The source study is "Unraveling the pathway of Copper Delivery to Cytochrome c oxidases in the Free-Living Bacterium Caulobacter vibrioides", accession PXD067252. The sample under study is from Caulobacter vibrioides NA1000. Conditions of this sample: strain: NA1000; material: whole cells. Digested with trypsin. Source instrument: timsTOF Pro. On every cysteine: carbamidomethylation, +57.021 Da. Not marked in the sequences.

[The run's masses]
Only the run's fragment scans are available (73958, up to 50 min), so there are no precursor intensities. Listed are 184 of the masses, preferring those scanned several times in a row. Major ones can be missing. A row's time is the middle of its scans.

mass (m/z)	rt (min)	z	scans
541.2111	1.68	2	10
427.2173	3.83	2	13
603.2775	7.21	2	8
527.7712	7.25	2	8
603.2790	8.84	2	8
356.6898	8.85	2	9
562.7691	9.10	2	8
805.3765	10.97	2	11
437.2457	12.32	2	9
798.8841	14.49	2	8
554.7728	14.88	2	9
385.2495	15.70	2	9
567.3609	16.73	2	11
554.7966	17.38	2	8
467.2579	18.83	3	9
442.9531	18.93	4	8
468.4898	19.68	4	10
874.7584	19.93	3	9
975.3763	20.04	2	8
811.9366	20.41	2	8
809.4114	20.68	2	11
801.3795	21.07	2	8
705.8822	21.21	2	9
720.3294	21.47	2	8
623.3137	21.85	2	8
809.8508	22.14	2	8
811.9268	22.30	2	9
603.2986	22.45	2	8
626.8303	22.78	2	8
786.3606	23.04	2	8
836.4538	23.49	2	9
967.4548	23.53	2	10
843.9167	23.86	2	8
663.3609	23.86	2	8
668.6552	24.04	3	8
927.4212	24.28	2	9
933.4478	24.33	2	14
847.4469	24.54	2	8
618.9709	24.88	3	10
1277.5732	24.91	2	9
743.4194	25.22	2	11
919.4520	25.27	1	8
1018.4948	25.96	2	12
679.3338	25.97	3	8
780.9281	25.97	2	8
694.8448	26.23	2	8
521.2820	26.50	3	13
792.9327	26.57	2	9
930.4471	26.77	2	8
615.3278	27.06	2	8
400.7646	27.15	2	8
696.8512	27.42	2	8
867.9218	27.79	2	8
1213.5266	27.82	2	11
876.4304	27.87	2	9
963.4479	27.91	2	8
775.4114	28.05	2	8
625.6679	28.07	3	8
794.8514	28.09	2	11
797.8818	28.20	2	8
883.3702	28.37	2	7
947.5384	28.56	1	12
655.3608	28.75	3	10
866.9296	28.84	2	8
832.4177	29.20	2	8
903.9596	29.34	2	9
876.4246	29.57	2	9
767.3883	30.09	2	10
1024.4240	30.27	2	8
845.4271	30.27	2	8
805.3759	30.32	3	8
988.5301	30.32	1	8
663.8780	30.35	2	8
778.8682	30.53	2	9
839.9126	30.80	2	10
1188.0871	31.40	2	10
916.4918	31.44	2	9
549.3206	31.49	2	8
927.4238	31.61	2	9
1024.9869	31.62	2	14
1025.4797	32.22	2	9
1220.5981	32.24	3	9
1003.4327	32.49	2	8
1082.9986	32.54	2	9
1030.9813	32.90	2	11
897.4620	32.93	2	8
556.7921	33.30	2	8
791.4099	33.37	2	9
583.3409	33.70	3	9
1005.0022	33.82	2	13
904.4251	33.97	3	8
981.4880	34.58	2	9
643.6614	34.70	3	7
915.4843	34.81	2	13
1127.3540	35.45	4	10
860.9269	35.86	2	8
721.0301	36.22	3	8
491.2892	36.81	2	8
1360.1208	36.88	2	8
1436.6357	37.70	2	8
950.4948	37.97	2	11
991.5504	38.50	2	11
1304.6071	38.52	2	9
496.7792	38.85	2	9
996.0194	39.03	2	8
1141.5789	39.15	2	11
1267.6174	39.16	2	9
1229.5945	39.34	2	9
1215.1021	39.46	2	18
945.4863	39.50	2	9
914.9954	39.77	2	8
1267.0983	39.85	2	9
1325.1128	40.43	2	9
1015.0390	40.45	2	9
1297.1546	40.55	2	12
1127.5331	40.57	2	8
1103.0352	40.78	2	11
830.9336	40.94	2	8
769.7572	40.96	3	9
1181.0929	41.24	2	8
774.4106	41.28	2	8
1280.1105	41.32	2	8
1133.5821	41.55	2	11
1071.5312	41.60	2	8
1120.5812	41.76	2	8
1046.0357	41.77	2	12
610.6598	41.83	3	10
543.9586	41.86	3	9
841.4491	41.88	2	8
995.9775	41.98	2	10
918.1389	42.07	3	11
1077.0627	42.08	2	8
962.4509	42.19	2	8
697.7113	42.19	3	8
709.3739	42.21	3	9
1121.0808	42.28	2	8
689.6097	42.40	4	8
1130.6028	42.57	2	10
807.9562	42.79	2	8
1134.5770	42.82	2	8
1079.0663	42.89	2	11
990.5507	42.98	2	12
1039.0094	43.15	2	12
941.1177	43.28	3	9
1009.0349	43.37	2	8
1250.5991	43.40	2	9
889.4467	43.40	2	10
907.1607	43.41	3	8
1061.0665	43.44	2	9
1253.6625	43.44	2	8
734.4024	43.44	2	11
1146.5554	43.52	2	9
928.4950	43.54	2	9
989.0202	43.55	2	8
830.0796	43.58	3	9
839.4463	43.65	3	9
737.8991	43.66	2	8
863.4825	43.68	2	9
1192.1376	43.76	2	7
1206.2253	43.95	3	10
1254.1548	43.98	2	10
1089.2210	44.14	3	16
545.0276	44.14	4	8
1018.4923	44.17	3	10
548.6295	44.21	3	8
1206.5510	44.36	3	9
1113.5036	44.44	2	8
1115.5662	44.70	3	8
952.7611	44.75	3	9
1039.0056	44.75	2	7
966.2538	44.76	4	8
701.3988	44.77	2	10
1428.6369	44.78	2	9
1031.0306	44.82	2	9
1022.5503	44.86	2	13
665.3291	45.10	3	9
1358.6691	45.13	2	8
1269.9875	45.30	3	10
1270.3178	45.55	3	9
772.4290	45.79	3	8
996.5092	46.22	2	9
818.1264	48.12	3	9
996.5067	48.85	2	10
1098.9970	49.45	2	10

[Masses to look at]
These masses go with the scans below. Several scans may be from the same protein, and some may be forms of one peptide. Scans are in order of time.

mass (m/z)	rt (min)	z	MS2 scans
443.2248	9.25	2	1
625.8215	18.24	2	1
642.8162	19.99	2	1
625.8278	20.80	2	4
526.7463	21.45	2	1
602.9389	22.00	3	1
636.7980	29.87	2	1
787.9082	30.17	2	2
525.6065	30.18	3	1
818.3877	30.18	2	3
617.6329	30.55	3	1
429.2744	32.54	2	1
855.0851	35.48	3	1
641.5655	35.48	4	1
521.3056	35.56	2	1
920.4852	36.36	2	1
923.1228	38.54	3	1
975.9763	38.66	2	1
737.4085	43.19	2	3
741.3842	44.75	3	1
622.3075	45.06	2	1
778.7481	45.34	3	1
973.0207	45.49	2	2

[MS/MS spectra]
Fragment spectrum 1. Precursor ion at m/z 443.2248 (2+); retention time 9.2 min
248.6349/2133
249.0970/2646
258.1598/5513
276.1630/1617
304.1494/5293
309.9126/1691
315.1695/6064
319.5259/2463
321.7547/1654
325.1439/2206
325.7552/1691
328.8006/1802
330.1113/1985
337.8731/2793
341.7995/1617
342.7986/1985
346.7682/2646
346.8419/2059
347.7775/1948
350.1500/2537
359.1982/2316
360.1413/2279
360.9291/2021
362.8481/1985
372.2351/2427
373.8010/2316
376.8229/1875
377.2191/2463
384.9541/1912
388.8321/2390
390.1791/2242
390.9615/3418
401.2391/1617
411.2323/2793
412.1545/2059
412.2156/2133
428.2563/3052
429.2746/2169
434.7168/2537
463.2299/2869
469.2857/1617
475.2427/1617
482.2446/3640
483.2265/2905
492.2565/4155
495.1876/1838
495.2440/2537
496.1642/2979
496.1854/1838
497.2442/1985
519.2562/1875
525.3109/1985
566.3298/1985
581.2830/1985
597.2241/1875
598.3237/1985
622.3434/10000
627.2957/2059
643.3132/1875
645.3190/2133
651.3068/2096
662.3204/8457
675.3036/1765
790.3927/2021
Peptide call: unknown

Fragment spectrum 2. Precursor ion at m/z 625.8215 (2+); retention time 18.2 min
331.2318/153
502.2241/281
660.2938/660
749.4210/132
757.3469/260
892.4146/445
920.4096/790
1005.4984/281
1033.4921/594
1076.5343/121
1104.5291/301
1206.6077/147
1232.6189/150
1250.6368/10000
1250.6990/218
Peptide call: TREDTGPYLAK
How sure: firm
Protein: Acetyl ornithine aminotransferase (CCNA_03233, A0A0H3CBV1)
Peaks accounted for: 331.2318 [y3] | 749.4210 [y7] | 502.2241 [b4] | 660.2938 [b6] | 757.3469 [b7] | 920.4096 [b8] | 1033.4921 [b9] | 1104.5291 [b10] | 892.4146 [a8] | 1005.4984 [a9] | 1076.5343 [a10] | 1250.6368 [parent]

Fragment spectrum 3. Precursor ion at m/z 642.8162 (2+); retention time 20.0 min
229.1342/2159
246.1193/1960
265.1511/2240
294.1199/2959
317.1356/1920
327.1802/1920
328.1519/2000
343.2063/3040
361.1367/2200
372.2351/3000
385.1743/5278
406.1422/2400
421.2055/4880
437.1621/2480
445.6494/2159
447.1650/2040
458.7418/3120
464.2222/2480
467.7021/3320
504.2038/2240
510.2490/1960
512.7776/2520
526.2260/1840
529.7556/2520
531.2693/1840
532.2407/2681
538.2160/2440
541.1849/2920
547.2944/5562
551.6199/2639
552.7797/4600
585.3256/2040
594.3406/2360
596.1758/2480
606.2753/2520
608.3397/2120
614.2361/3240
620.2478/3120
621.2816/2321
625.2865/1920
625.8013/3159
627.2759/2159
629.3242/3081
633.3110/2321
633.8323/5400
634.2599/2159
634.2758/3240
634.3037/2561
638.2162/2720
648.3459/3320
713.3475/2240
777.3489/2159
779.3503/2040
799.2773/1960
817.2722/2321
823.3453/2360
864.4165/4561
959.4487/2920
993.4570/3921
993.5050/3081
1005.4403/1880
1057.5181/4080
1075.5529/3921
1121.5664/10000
Peptide call: YKETDTGFPAR
How sure: firm
Protein: Zinc metalloprotease (CCNA_01955, A0A0H3C7U4)
Peaks accounted for: 343.2063 [y3] | 547.2944 [y5] | 648.3459 [y6] | 864.4165 [y8] | 993.4570 [y9] | 421.2055 [b3] | 620.2478 [b5-NH3] | 634.3037 [parent-NH3++]

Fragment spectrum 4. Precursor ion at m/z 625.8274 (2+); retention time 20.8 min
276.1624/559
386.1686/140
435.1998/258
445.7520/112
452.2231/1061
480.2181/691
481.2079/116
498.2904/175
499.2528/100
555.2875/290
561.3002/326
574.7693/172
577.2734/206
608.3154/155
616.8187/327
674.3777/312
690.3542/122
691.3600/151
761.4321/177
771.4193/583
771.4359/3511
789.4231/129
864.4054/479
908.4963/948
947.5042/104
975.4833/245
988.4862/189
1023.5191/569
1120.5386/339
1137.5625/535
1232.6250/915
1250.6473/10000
Peptide call: LNDHPLVGETR
How sure: firm
Protein: Acetyl ornithine aminotransferase (CCNA_03233, A0A0H3CBV1)
Peaks accounted for: 276.1624 [y2] | 561.3002 [y5] | 674.3777 [y6] | 771.4359 [y7] | 908.4963 [y8] | 1023.5191 [y9] | 1137.5625 [y10] | 480.2181 [b4] | 577.2734 [b5] | 690.3542 [b6] | 789.4231 [b7] | 975.4833 [b9] | 445.7520 [y8-H2O++] | 1120.5386 [y10-NH3] | 771.4193 [b7-H2O] | 452.2231 [a4] | 761.4321 [a7] | 616.8187 [parent-H2O++] | 1250.6473 [parent]

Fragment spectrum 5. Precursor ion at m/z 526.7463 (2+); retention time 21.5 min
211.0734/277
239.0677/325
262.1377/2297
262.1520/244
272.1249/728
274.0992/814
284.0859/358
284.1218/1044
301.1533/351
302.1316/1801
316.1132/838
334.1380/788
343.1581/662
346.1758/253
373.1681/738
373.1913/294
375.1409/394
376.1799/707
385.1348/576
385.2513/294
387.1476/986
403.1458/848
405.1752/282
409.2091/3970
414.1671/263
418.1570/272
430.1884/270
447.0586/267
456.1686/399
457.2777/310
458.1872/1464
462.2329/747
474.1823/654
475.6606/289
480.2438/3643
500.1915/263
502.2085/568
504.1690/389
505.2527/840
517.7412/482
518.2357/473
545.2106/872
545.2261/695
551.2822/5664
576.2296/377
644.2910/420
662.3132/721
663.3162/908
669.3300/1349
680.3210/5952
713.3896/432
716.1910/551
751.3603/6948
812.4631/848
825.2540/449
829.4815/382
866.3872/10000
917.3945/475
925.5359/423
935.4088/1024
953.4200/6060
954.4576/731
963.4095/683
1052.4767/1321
Peptide call: VSDAEAAFDK
How sure: firm
Protein: N5-carboxyaminoimidazole ribonucleotide synthase (purK, A0A0H3CBG8)
Peaks accounted for: 262.1377 [y2] | 409.2091 [y3] | 480.2438 [y4] | 551.2822 [y5] | 680.3210 [y6] | 751.3603 [y7] | 376.1799 [y7++] | 866.3872 [y8] | 953.4200 [y9] | 302.1316 [b3] | 373.1681 [b4] | 502.2085 [b5] | 644.2910 [b7] | 462.2329 [y4-H2O] | 662.3132 [y6-H2O] | 935.4088 [y9-H2O] | 284.1218 [b3-H2O] | 517.7412 [parent-H2O++] | 518.2357 [parent-NH3++] | 272.1249 [int AEA] | 316.1132 [int DAE] | 334.1380 [int AFD] | 343.1581 [int AEAA] | 387.1476 [int DAEA] | 403.1458 [int SDAE] | 405.1752 [int AAFD]

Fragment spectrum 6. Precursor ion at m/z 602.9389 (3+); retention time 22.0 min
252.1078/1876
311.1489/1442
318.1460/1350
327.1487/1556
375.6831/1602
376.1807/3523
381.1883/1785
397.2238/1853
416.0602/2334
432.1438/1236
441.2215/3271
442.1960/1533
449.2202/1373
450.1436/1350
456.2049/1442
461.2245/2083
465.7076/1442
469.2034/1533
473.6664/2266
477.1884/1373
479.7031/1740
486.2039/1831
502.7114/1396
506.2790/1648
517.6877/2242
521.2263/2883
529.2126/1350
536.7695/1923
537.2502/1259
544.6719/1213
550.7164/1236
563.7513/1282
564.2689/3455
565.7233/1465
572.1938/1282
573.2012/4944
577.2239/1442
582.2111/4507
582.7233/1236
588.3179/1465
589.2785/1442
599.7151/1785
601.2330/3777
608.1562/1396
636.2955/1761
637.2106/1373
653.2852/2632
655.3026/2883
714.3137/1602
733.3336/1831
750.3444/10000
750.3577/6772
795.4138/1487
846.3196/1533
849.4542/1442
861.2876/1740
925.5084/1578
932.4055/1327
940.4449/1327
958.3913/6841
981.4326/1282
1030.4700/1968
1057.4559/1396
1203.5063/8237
Peptide call: GGHYADIDEVPPDHER
How sure: firm
Protein: Uncharacterized protein (CA606_12330, A0A290MXD4)
Peaks accounted for: 441.2215 [y3] | 327.1487 [y5++] | 750.3577 [y6] | 375.6831 [y6++] | 252.1078 [b3] | 486.2039 [b5] | 601.2330 [b6] | 714.3137 [b7] | 958.3913 [b9] | 479.7031 [b9++] | 1057.4559 [b10] | 318.1460 [y5-H2O++] | 733.3336 [y6-NH3]

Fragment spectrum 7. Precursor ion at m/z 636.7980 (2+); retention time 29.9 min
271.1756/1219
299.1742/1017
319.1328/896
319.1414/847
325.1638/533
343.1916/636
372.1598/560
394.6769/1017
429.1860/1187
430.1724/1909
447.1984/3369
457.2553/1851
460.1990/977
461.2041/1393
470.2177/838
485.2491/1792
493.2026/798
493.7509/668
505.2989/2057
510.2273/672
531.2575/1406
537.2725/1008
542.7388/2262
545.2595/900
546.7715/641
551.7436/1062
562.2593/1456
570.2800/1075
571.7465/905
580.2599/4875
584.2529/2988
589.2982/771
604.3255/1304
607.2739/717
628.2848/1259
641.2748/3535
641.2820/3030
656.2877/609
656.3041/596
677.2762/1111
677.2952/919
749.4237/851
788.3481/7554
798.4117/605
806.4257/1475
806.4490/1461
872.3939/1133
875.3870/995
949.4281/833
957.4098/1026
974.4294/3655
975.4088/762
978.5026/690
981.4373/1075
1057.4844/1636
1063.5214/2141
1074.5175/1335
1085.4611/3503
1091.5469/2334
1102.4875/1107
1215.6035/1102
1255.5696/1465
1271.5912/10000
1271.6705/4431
Peptide call: LGQWFGHQHY
How sure: firm
Protein: Acetyl ornithine aminotransferase (CCNA_03233, A0A0H3CBV1)
Peaks accounted for: 319.1414 [y2] | 447.1984 [y3] | 584.2529 [y4] | 641.2820 [y5] | 788.3481 [y6] | 394.6769 [y6++] | 974.4294 [y7] | 1102.4875 [y8] | 551.7436 [y8++] | 580.2599 [y9++] | 299.1742 [b3] | 485.2491 [b4] | 429.1860 [y3-H2O] | 430.1724 [y3-NH3] | 957.4098 [y7-NH3] | 1085.4611 [y8-NH3] | 571.7465 [y9-NH3++] | 271.1756 [a3] | 457.2553 [a4] | 628.2848 [parent-NH3++] | 470.2177 [int FGHQ]

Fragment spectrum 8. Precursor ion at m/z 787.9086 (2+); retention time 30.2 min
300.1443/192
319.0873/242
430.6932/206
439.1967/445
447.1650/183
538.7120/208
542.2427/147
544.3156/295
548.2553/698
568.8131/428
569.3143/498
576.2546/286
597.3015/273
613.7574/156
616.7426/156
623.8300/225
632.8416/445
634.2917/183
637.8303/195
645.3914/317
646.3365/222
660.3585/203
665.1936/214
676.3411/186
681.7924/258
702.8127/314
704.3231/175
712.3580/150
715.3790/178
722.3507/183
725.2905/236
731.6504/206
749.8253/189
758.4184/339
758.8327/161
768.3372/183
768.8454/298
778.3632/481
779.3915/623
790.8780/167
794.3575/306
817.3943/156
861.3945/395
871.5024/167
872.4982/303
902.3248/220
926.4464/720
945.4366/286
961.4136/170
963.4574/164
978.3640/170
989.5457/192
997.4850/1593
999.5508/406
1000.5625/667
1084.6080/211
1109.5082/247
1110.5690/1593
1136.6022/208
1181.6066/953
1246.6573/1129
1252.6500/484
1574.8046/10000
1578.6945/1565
Peptide call: FYQHGAIDVQGIAR
How sure: good
Protein: Multimodular transpeptidase-transglycosylase PbpC (pbpC, A0A0H3CES2)
Peaks accounted for: 544.3156 [y5] | 758.4184 [y7] | 871.5024 [y8] | 999.5508 [y10] | 1136.6022 [y11] | 568.8131 [y11++] | 632.8416 [y12++] | 439.1967 [b3] | 576.2546 [b4] | 704.3231 [b6] | 817.3943 [b7] | 1246.6573 [y12-H2O] | 623.8300 [y12-H2O++] | 779.3915 [parent-NH3++] | 1574.8046 [parent] | 569.3143 [y11++ isotope]

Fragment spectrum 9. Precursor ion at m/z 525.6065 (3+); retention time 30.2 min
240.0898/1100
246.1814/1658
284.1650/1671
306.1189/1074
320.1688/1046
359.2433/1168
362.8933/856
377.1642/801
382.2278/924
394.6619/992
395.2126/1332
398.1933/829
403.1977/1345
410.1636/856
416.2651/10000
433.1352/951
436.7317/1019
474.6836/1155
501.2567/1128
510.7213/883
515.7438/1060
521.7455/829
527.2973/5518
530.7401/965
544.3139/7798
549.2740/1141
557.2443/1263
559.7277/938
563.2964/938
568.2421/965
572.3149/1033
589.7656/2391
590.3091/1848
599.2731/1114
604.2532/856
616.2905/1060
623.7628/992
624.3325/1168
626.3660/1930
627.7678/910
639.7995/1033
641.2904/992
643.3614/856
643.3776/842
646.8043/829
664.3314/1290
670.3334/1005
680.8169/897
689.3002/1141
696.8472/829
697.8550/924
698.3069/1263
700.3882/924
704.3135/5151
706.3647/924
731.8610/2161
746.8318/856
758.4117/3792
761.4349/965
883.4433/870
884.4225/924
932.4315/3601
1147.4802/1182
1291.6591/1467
The same neutral mass as scan 8, at another charge and at about the same time. Recurring here: that scan's b6, y5 and y7.
Peptide call: FYQHGAIDVQGIAR
How sure: good
Protein: Multimodular transpeptidase-transglycosylase PbpC (pbpC, A0A0H3CES2)
Peaks accounted for: 359.2433 [y3] | 416.2651 [y4] | 544.3139 [y5] | 643.3776 [y6] | 758.4117 [y7] | 704.3135 [b6] | 932.4315 [b8] | 527.2973 [y5-NH3] | 626.3660 [y6-NH3] | 624.3325 [y12-NH3++]

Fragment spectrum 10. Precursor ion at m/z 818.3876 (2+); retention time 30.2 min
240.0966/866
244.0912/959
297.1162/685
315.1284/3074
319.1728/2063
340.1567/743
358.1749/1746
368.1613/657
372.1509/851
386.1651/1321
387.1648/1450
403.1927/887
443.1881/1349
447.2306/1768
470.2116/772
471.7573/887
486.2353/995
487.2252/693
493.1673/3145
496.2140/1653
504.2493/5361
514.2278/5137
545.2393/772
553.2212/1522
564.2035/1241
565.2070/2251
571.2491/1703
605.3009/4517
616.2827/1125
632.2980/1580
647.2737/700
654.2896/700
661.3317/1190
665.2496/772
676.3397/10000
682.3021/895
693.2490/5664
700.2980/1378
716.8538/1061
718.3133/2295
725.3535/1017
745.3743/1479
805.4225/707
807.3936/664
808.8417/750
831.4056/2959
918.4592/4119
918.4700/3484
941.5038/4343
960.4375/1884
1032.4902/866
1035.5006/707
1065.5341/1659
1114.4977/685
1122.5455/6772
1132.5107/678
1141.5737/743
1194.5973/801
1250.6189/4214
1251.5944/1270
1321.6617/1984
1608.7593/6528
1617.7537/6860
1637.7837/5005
Peptide call: ADQAGAGFLEATGQSGR
How sure: firm
Protein: Zinc metalloprotease (CCNA_01955, A0A0H3C7U4)
Peaks accounted for: 319.1728 [y3] | 447.2306 [y4] | 504.2493 [y5] | 605.3009 [y6] | 676.3397 [y7] | 403.1927 [y8++] | 918.4592 [y9] | 1065.5341 [y10] | 1122.5455 [y11] | 1250.6189 [y13] | 1321.6617 [y14] | 661.3317 [y14++] | 725.3535 [y15++] | 315.1284 [b3] | 386.1651 [b4] | 443.1881 [b5] | 514.2278 [b6] | 571.2491 [b7] | 718.3133 [b8] | 831.4056 [b9] | 960.4375 [b10] | 1132.5107 [b12] | 486.2353 [y5-H2O] | 487.2252 [y5-NH3] | 716.8538 [y15-NH3++] | 297.1162 [b3-H2O] | 368.1613 [b4-H2O] | 496.2140 [b6-H2O] | 700.2980 [b8-H2O] | 1114.4977 [b12-H2O] | 358.1749 [a4] | 244.0912 [int DQ] | 372.1509 [int DQAG]

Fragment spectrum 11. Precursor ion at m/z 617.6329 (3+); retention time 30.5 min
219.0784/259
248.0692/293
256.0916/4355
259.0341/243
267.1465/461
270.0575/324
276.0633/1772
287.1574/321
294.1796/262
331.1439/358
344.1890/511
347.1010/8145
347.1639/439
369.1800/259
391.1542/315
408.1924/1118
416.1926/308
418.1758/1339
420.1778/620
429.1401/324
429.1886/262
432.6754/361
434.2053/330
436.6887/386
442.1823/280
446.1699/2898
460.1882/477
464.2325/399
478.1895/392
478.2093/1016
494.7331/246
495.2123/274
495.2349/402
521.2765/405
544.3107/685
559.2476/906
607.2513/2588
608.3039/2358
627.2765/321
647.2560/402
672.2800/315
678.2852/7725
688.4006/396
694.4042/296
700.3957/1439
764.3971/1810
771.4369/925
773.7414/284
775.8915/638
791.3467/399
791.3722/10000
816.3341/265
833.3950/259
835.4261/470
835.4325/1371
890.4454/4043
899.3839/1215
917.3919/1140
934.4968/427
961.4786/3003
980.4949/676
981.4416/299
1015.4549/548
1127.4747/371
Peptide call: WNAYHGSTVAGVSLGGM(ox)K
How sure: firm
Protein: Acetyl ornithine aminotransferase (CCNA_03233, A0A0H3CBV1)
Peaks accounted for: 408.1924 [y4] | 521.2765 [y5] | 608.3039 [y6] | 764.3971 [y8] | 835.4325 [y9] | 934.4968 [y10] | 775.8915 [y16++] | 672.2800 [b5] | 816.3341 [b7] | 917.3919 [b8] | 544.3107 [y6-CH4SO] | 700.3957 [y8-CH4SO] | 771.4369 [y9-CH4SO] | 899.3839 [b8-H2O] | 1127.4747 [b11-NH3]

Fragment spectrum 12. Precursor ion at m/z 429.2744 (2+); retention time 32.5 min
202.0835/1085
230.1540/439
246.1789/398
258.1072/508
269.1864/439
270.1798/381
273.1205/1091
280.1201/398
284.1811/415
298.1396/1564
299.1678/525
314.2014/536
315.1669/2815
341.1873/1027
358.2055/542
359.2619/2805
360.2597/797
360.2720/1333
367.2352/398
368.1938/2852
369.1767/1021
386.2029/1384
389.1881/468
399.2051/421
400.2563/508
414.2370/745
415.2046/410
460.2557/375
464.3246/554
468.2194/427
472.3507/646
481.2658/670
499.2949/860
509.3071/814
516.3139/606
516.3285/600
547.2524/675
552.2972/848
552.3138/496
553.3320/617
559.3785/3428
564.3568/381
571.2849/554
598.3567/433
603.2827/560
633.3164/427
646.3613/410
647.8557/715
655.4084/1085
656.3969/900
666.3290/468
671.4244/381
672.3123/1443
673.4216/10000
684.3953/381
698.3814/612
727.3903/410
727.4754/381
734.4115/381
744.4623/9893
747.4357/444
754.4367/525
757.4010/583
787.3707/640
Peptide call: none found

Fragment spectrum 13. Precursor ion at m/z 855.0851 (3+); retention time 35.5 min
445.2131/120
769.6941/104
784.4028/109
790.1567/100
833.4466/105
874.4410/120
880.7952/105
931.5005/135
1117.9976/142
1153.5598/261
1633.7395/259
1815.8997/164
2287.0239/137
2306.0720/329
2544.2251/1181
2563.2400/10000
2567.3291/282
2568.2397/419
Peptide call: EKGGDFIHGFTYSGHPTCAAVALK
How sure: tentative
Protein: Acetyl ornithine aminotransferase (CCNA_03233, A0A0H3CBV1), if the peptide is right
Peaks accounted for: 833.4466 [y8] | 2306.0720 [y22] | 1153.5598 [y22++] | 1633.7395 [b15] | 2287.0239 [b22-NH3] | 2563.2400 [parent]

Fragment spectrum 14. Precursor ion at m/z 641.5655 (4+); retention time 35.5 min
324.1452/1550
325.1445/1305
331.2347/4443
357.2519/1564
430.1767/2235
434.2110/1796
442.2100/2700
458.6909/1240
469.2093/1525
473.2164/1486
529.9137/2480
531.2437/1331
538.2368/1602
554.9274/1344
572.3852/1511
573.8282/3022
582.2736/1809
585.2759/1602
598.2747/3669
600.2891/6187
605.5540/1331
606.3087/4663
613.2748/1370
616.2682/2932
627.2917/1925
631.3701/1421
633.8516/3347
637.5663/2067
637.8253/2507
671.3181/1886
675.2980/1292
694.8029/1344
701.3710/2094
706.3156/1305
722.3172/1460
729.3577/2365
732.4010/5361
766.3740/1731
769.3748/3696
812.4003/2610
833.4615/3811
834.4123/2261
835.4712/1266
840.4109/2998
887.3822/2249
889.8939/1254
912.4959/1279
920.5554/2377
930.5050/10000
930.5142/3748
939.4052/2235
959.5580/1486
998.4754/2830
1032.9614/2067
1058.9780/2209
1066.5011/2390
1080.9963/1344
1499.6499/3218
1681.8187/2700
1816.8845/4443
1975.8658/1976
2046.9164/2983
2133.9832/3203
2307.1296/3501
Peptide call: EKGGDFIHGFTYSGHPTCAAVALK
How sure: good
Protein: Acetyl ornithine aminotransferase (CCNA_03233, A0A0H3CBV1)
Peaks accounted for: 331.2347 [y3] | 572.3852 [y6] | 732.4010 [y7] | 833.4615 [y8] | 930.5050 [y9] | 606.3087 [y12++] | 840.4109 [y16++] | 1816.8845 [y17] | 769.3748 [y22+++] | 2133.9832 [b20] | 912.4959 [y9-H2O] | 469.2093 [b5-H2O] | 616.2682 [b6-H2O] | 729.3577 [b7-H2O] | 434.2110 [b8-NH3++] | 1058.9780 [b20-NH3++] | 430.1767 [int PTCA]

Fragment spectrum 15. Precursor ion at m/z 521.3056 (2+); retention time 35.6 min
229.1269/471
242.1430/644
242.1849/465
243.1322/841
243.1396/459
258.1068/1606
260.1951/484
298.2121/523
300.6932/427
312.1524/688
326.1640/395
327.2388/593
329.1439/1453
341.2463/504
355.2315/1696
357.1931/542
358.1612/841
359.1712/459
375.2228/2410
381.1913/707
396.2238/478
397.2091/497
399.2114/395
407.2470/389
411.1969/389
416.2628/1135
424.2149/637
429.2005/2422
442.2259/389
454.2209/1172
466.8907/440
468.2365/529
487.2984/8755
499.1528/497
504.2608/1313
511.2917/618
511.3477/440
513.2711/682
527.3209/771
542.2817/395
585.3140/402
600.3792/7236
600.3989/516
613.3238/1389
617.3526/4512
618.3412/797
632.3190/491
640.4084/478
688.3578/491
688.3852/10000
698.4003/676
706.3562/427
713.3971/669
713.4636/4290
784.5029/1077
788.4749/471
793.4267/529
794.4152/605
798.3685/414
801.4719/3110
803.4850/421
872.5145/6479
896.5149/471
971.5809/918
Peptide call: AGEALLALGAR
How sure: firm
Protein: hydroxymethylpyrimidine kinase (CCNA_03331, A0A0H3CC24)
Peaks accounted for: 416.2628 [y4] | 487.2984 [y5] | 600.3792 [y6] | 300.6932 [y6++] | 713.4636 [y7] | 784.5029 [y8] | 258.1068 [b3] | 329.1439 [b4] | 442.2259 [b5] | 229.1269 [y2-NH3] | 896.5149 [y9-NH3] | 424.2149 [b5-H2O] | 298.2121 [int ALL]
Probable co-eluting peptide: AVAIAIEDIK/2 at m/z 521.81, with 260.1951 [y2] | 355.2315 [b4] | 375.2228 [y3] | 504.2608 [y4] | 688.3852 [y6] | 801.4719 [y7]

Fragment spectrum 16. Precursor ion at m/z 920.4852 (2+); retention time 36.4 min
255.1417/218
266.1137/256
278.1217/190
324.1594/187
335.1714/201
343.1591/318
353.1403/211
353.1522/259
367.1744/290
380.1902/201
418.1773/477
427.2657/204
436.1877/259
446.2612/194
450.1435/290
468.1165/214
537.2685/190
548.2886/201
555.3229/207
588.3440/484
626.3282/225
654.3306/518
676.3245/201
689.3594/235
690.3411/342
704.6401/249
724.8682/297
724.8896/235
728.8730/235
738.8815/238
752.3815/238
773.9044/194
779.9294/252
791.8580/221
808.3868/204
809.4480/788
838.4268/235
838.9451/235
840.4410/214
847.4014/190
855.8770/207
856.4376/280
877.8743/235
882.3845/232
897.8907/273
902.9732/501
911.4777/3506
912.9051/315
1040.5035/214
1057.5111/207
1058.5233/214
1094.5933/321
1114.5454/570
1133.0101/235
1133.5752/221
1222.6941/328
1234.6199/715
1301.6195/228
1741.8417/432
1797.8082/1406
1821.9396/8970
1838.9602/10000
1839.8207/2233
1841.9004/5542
Peptide call: QPGSTFKPFVYAAAVEK
How sure: good
Protein: Multimodular transpeptidase-transglycosylase PbpC (pbpC, A0A0H3CES2)
Peaks accounted for: 446.2612 [y4] | 588.3440 [y6] | 1094.5933 [y10] | 1222.6941 [y11] | 266.1137 [b3-NH3] | 353.1403 [b4-NH3] | 1234.6199 [b11-H2O] | 724.8682 [b14-NH3++] | 773.9044 [b15-H2O++] | 838.4268 [b16-H2O++] | 255.1417 [a3] | 911.4777 [parent-H2O++]

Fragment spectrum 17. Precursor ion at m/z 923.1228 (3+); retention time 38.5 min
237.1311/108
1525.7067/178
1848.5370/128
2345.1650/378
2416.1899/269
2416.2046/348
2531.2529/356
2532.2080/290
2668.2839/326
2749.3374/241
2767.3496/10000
Peptide call: VHDATGVTTIFVTHDQEEALELADR
How sure: tentative
Protein: Sulfate/thiosulfate import ATP-binding protein CysA (cysA, Q9A7X1), if the peptide is right
Peaks accounted for: 2345.1650 [y21] | 2416.2046 [y22] | 2531.2529 [y23] | 2668.2839 [y24] | 237.1311 [b2] | 2767.3496 [parent]

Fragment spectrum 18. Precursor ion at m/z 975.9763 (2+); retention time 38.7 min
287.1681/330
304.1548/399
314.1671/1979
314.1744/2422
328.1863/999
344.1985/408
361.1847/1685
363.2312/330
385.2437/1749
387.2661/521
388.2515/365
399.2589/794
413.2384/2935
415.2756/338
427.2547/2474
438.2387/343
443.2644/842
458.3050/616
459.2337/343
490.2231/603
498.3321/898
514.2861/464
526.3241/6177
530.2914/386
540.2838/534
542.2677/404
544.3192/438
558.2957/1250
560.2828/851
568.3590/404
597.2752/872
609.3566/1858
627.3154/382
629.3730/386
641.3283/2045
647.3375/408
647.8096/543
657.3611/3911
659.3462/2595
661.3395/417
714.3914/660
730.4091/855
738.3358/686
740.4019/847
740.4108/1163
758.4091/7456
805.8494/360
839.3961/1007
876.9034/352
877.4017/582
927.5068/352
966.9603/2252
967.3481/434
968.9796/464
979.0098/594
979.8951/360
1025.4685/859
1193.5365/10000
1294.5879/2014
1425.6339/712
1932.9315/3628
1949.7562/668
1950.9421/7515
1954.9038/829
Peptide call: VVDVLMTPAGETTFEGER
How sure: firm
Protein: hydroxymethylpyrimidine kinase (CCNA_03331, A0A0H3CC24)
Peaks accounted for: 361.1847 [y3] | 490.2231 [y4] | 738.3358 [y6] | 839.3961 [y7] | 1025.4685 [y9] | 1193.5365 [y11] | 597.2752 [y11++] | 1294.5879 [y12] | 647.8096 [y12++] | 1425.6339 [y13] | 876.9034 [y16++] | 314.1744 [b3] | 413.2384 [b4] | 526.3241 [b5] | 657.3611 [b6] | 758.4091 [b7] | 740.4019 [b7-H2O] | 385.2437 [a4] | 629.3730 [a6] | 966.9603 [parent-H2O++] | 1950.9421 [parent] | 328.1863 [int DVL] | 344.1985 [int VLM] | 427.2547 [int VDVL] | 877.4017 [y16++ isotope]

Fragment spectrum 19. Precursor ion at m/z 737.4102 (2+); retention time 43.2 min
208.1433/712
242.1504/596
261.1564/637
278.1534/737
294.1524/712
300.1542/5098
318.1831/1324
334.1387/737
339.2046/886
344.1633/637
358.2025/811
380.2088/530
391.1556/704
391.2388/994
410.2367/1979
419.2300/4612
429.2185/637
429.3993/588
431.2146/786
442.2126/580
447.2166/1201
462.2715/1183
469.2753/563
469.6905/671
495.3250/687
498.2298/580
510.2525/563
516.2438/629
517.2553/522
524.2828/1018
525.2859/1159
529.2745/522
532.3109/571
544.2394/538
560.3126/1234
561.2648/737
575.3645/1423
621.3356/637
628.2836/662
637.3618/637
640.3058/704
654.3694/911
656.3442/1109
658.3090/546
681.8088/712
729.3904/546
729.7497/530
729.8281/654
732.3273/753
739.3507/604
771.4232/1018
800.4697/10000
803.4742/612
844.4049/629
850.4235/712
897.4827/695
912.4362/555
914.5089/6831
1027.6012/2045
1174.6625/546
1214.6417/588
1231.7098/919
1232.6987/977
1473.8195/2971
Peptide call: LEGFLNPQIALMK
How sure: firm
Protein: Zinc metalloprotease (CCNA_01955, A0A0H3C7U4)
Peaks accounted for: 278.1534 [y2] | 391.2388 [y3] | 462.2715 [y4] | 575.3645 [y5] | 800.4697 [y7] | 914.5089 [y8] | 1027.6012 [y9] | 1174.6625 [y10] | 1231.7098 [y11] | 300.1542 [b3] | 447.2166 [b4] | 560.3126 [b5] | 897.4827 [y8-NH3] | 1214.6417 [y11-NH3] | 429.2185 [b4-H2O] | 656.3442 [b6-H2O] | 419.2300 [a4] | 532.3109 [a5] | 1473.8195 [parent] | 242.1504 [int QI] | 318.1831 [int GFL] | 334.1387 [int EGF] | 339.2046 [int PQI] | 410.2367 [int PQIA]

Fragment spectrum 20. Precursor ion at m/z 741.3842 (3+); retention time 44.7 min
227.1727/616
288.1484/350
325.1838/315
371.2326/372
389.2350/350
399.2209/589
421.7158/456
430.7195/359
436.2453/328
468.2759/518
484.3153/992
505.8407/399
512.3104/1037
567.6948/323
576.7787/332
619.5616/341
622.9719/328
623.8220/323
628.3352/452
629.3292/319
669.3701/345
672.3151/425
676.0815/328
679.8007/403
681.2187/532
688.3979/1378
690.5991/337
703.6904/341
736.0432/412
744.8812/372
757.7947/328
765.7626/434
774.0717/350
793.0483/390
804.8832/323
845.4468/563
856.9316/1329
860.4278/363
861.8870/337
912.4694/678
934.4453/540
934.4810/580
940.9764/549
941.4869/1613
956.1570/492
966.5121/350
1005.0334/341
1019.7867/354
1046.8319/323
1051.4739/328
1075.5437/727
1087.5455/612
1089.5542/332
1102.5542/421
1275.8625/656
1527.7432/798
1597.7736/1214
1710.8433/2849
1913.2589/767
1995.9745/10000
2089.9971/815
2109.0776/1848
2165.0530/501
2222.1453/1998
Peptide call: LLDGLIADHPDNPYLWELK
How sure: good
Protein: Zinc metalloprotease (CCNA_01955, A0A0H3C7U4)
Peaks accounted for: 389.2350 [y3] | 688.3979 [y5] | 1597.7736 [y13] | 1710.8433 [y14] | 912.4694 [y15++] | 940.9764 [y16++] | 1995.9745 [y17] | 2109.0776 [y18] | 703.6904 [y18+++] | 227.1727 [b2] | 399.2209 [b4] | 512.3104 [b5] | 371.2326 [y3-H2O] | 2222.1453 [parent]

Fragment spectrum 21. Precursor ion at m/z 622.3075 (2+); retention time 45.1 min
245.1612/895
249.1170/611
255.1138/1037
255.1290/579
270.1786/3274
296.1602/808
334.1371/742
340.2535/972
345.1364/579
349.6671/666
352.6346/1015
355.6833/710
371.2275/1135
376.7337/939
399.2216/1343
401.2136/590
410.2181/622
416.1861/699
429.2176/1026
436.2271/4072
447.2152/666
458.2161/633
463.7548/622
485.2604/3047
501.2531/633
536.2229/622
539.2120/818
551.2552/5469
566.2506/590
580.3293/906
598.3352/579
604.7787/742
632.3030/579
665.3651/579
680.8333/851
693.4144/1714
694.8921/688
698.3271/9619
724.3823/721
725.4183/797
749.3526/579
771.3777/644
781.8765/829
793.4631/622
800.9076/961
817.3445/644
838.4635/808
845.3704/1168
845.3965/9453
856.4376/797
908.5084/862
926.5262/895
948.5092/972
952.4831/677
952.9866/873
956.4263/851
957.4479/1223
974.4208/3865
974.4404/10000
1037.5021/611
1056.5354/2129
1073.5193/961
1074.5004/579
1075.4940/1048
Peptide call: GLVEFFDNFR
How sure: firm
Protein: Zinc metalloprotease (CCNA_01955, A0A0H3C7U4)
Peaks accounted for: 436.2271 [y3] | 551.2552 [y4] | 698.3271 [y5] | 349.6671 [y5++] | 845.3965 [y6] | 974.4404 [y7] | 1073.5193 [y8] | 270.1786 [b3] | 399.2216 [b4] | 956.4263 [y7-H2O] | 371.2275 [a4] | 539.2120 [int EFFD]

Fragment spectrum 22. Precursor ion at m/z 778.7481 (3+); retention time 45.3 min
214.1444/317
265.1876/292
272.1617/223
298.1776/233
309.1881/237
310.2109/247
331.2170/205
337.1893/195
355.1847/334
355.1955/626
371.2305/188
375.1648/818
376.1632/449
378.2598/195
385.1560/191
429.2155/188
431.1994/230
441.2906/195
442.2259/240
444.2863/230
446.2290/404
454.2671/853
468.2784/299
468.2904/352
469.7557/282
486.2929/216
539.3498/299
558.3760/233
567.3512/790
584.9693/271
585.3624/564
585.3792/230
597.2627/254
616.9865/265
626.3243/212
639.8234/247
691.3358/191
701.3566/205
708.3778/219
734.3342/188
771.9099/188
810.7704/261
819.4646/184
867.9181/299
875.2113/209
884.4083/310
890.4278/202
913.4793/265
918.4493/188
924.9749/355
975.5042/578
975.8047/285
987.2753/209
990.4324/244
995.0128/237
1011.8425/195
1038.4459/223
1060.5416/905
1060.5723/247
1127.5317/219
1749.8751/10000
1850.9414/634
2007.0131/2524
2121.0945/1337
Peptide call: ITLGTVPNYVPMAFLAAEDRR
How sure: good
Protein: Multimodular transpeptidase-transglycosylase PbpC (pbpC, A0A0H3CES2)
Peaks accounted for: 331.2170 [y2] | 1749.8751 [y15] | 924.9749 [y16++] | 975.5042 [y17++] | 2007.0131 [y18] | 1060.5416 [y19++] | 486.2929 [b5] | 585.3624 [b6] | 429.2155 [y3-NH3] | 995.0128 [y18-H2O++] | 310.2109 [b3-H2O] | 468.2784 [b5-H2O] | 567.3512 [b6-H2O] | 272.1617 [int TLG] | 298.1776 [int TVP] | 355.1955 [int GTVP] | 371.2305 [int LGTV] | 375.1648 [int PNY]

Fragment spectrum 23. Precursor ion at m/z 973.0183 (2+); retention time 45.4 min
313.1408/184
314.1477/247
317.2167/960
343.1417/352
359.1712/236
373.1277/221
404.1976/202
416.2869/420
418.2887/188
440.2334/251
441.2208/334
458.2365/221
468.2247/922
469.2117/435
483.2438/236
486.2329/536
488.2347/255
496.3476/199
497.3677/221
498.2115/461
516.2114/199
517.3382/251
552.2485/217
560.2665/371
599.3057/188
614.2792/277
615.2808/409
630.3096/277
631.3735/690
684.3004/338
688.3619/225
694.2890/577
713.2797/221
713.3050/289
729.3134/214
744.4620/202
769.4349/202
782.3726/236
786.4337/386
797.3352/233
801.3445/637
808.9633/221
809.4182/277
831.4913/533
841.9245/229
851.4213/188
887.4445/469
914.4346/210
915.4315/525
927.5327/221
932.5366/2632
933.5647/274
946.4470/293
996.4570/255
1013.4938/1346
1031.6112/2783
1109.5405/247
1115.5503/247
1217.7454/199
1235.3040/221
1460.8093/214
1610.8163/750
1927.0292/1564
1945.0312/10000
Peptide call: GPMTVEDALVTSINTVAVK
How sure: firm
Protein: Multimodular transpeptidase-transglycosylase PbpC (pbpC, A0A0H3CES2)
Peaks accounted for: 317.2167 [y3] | 416.2869 [y4] | 517.3382 [y5] | 631.3735 [y6] | 744.4620 [y7] | 831.4913 [y8] | 932.5366 [y9] | 1031.6112 [y10] | 486.2329 [b5] | 615.2808 [b6] | 801.3445 [b8] | 914.4346 [b9] | 1013.4938 [b10] | 468.2247 [b5-H2O] | 1610.8163 [b16-H2O] | 1945.0312 [parent]

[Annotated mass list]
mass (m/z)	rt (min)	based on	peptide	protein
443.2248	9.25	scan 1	unlabelled	-
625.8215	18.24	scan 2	TREDTGPYLAK	Acetyl ornithine aminotransferase (A0A0H3CBV1)
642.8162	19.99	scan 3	YKETDTGFPAR	Zinc metalloprotease (A0A0H3C7U4)
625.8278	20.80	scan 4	LNDHPLVGETR	Acetyl ornithine aminotransferase (A0A0H3CBV1)
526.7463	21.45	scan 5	VSDAEAAFDK	purK
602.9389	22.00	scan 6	GGHYADIDEVPPDHER	Uncharacterized protein (A0A290MXD4)
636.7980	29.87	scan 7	LGQWFGHQHY	Acetyl ornithine aminotransferase (A0A0H3CBV1)
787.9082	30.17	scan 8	FYQHGAIDVQGIAR	pbpC
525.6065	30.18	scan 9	FYQHGAIDVQGIAR	pbpC
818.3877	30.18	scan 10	ADQAGAGFLEATGQSGR	Zinc metalloprotease (A0A0H3C7U4)
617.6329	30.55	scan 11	WNAYHGSTVAGVSLGGM(ox)K	Acetyl ornithine aminotransferase (A0A0H3CBV1)
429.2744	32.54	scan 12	unlabelled	-
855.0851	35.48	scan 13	EKGGDFIHGFTYSGHPTCAAVALK (uncertain)	Acetyl ornithine aminotransferase (A0A0H3CBV1), if the peptide is right
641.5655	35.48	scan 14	EKGGDFIHGFTYSGHPTCAAVALK	Acetyl ornithine aminotransferase (A0A0H3CBV1)
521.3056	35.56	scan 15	AGEALLALGAR	hydroxymethylpyrimidine kinase (A0A0H3CC24)
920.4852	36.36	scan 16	QPGSTFKPFVYAAAVEK	pbpC
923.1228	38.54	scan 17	VHDATGVTTIFVTHDQEEALELADR (uncertain)	cysA, if the peptide is right
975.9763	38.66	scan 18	VVDVLMTPAGETTFEGER	hydroxymethylpyrimidine kinase (A0A0H3CC24)
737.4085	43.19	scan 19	LEGFLNPQIALMK	Zinc metalloprotease (A0A0H3C7U4)
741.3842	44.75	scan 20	LLDGLIADHPDNPYLWELK	Zinc metalloprotease (A0A0H3C7U4)
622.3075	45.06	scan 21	GLVEFFDNFR	Zinc metalloprotease (A0A0H3C7U4)
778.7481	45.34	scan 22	ITLGTVPNYVPMAFLAAEDRR	pbpC
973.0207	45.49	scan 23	GPMTVEDALVTSINTVAVK	pbpC

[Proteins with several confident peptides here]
- Scans 2, 4, 7, 11 and 14: 5 peptides of Acetyl ornithine aminotransferase (CCNA_03233, A0A0H3CBV1). These scans cover residues 154-171, 272-281, 316-339, 353-363 and 368-378 of its 467 residues. Scan 13 may belong here too.
- Scans 3, 10, 19, 20 and 21: 5 peptides of Zinc metalloprotease (CCNA_01955, A0A0H3C7U4). These scans cover residues 180-206, 262-285 and 304-322 of its 473 residues.
- Scans 8, 9, 16, 22 and 23: 4 peptides of Multimodular transpeptidase-transglycosylase PbpC (pbpC, A0A0H3CES2). These scans cover residues 154-188, 436-452 and 481-499 of its 733 residues.
- Scans 15 and 18: 2 peptides of hydroxymethylpyrimidine kinase (CCNA_03331, A0A0H3CC24). These scans cover residues 163-173 and 187-204 of its 267 residues.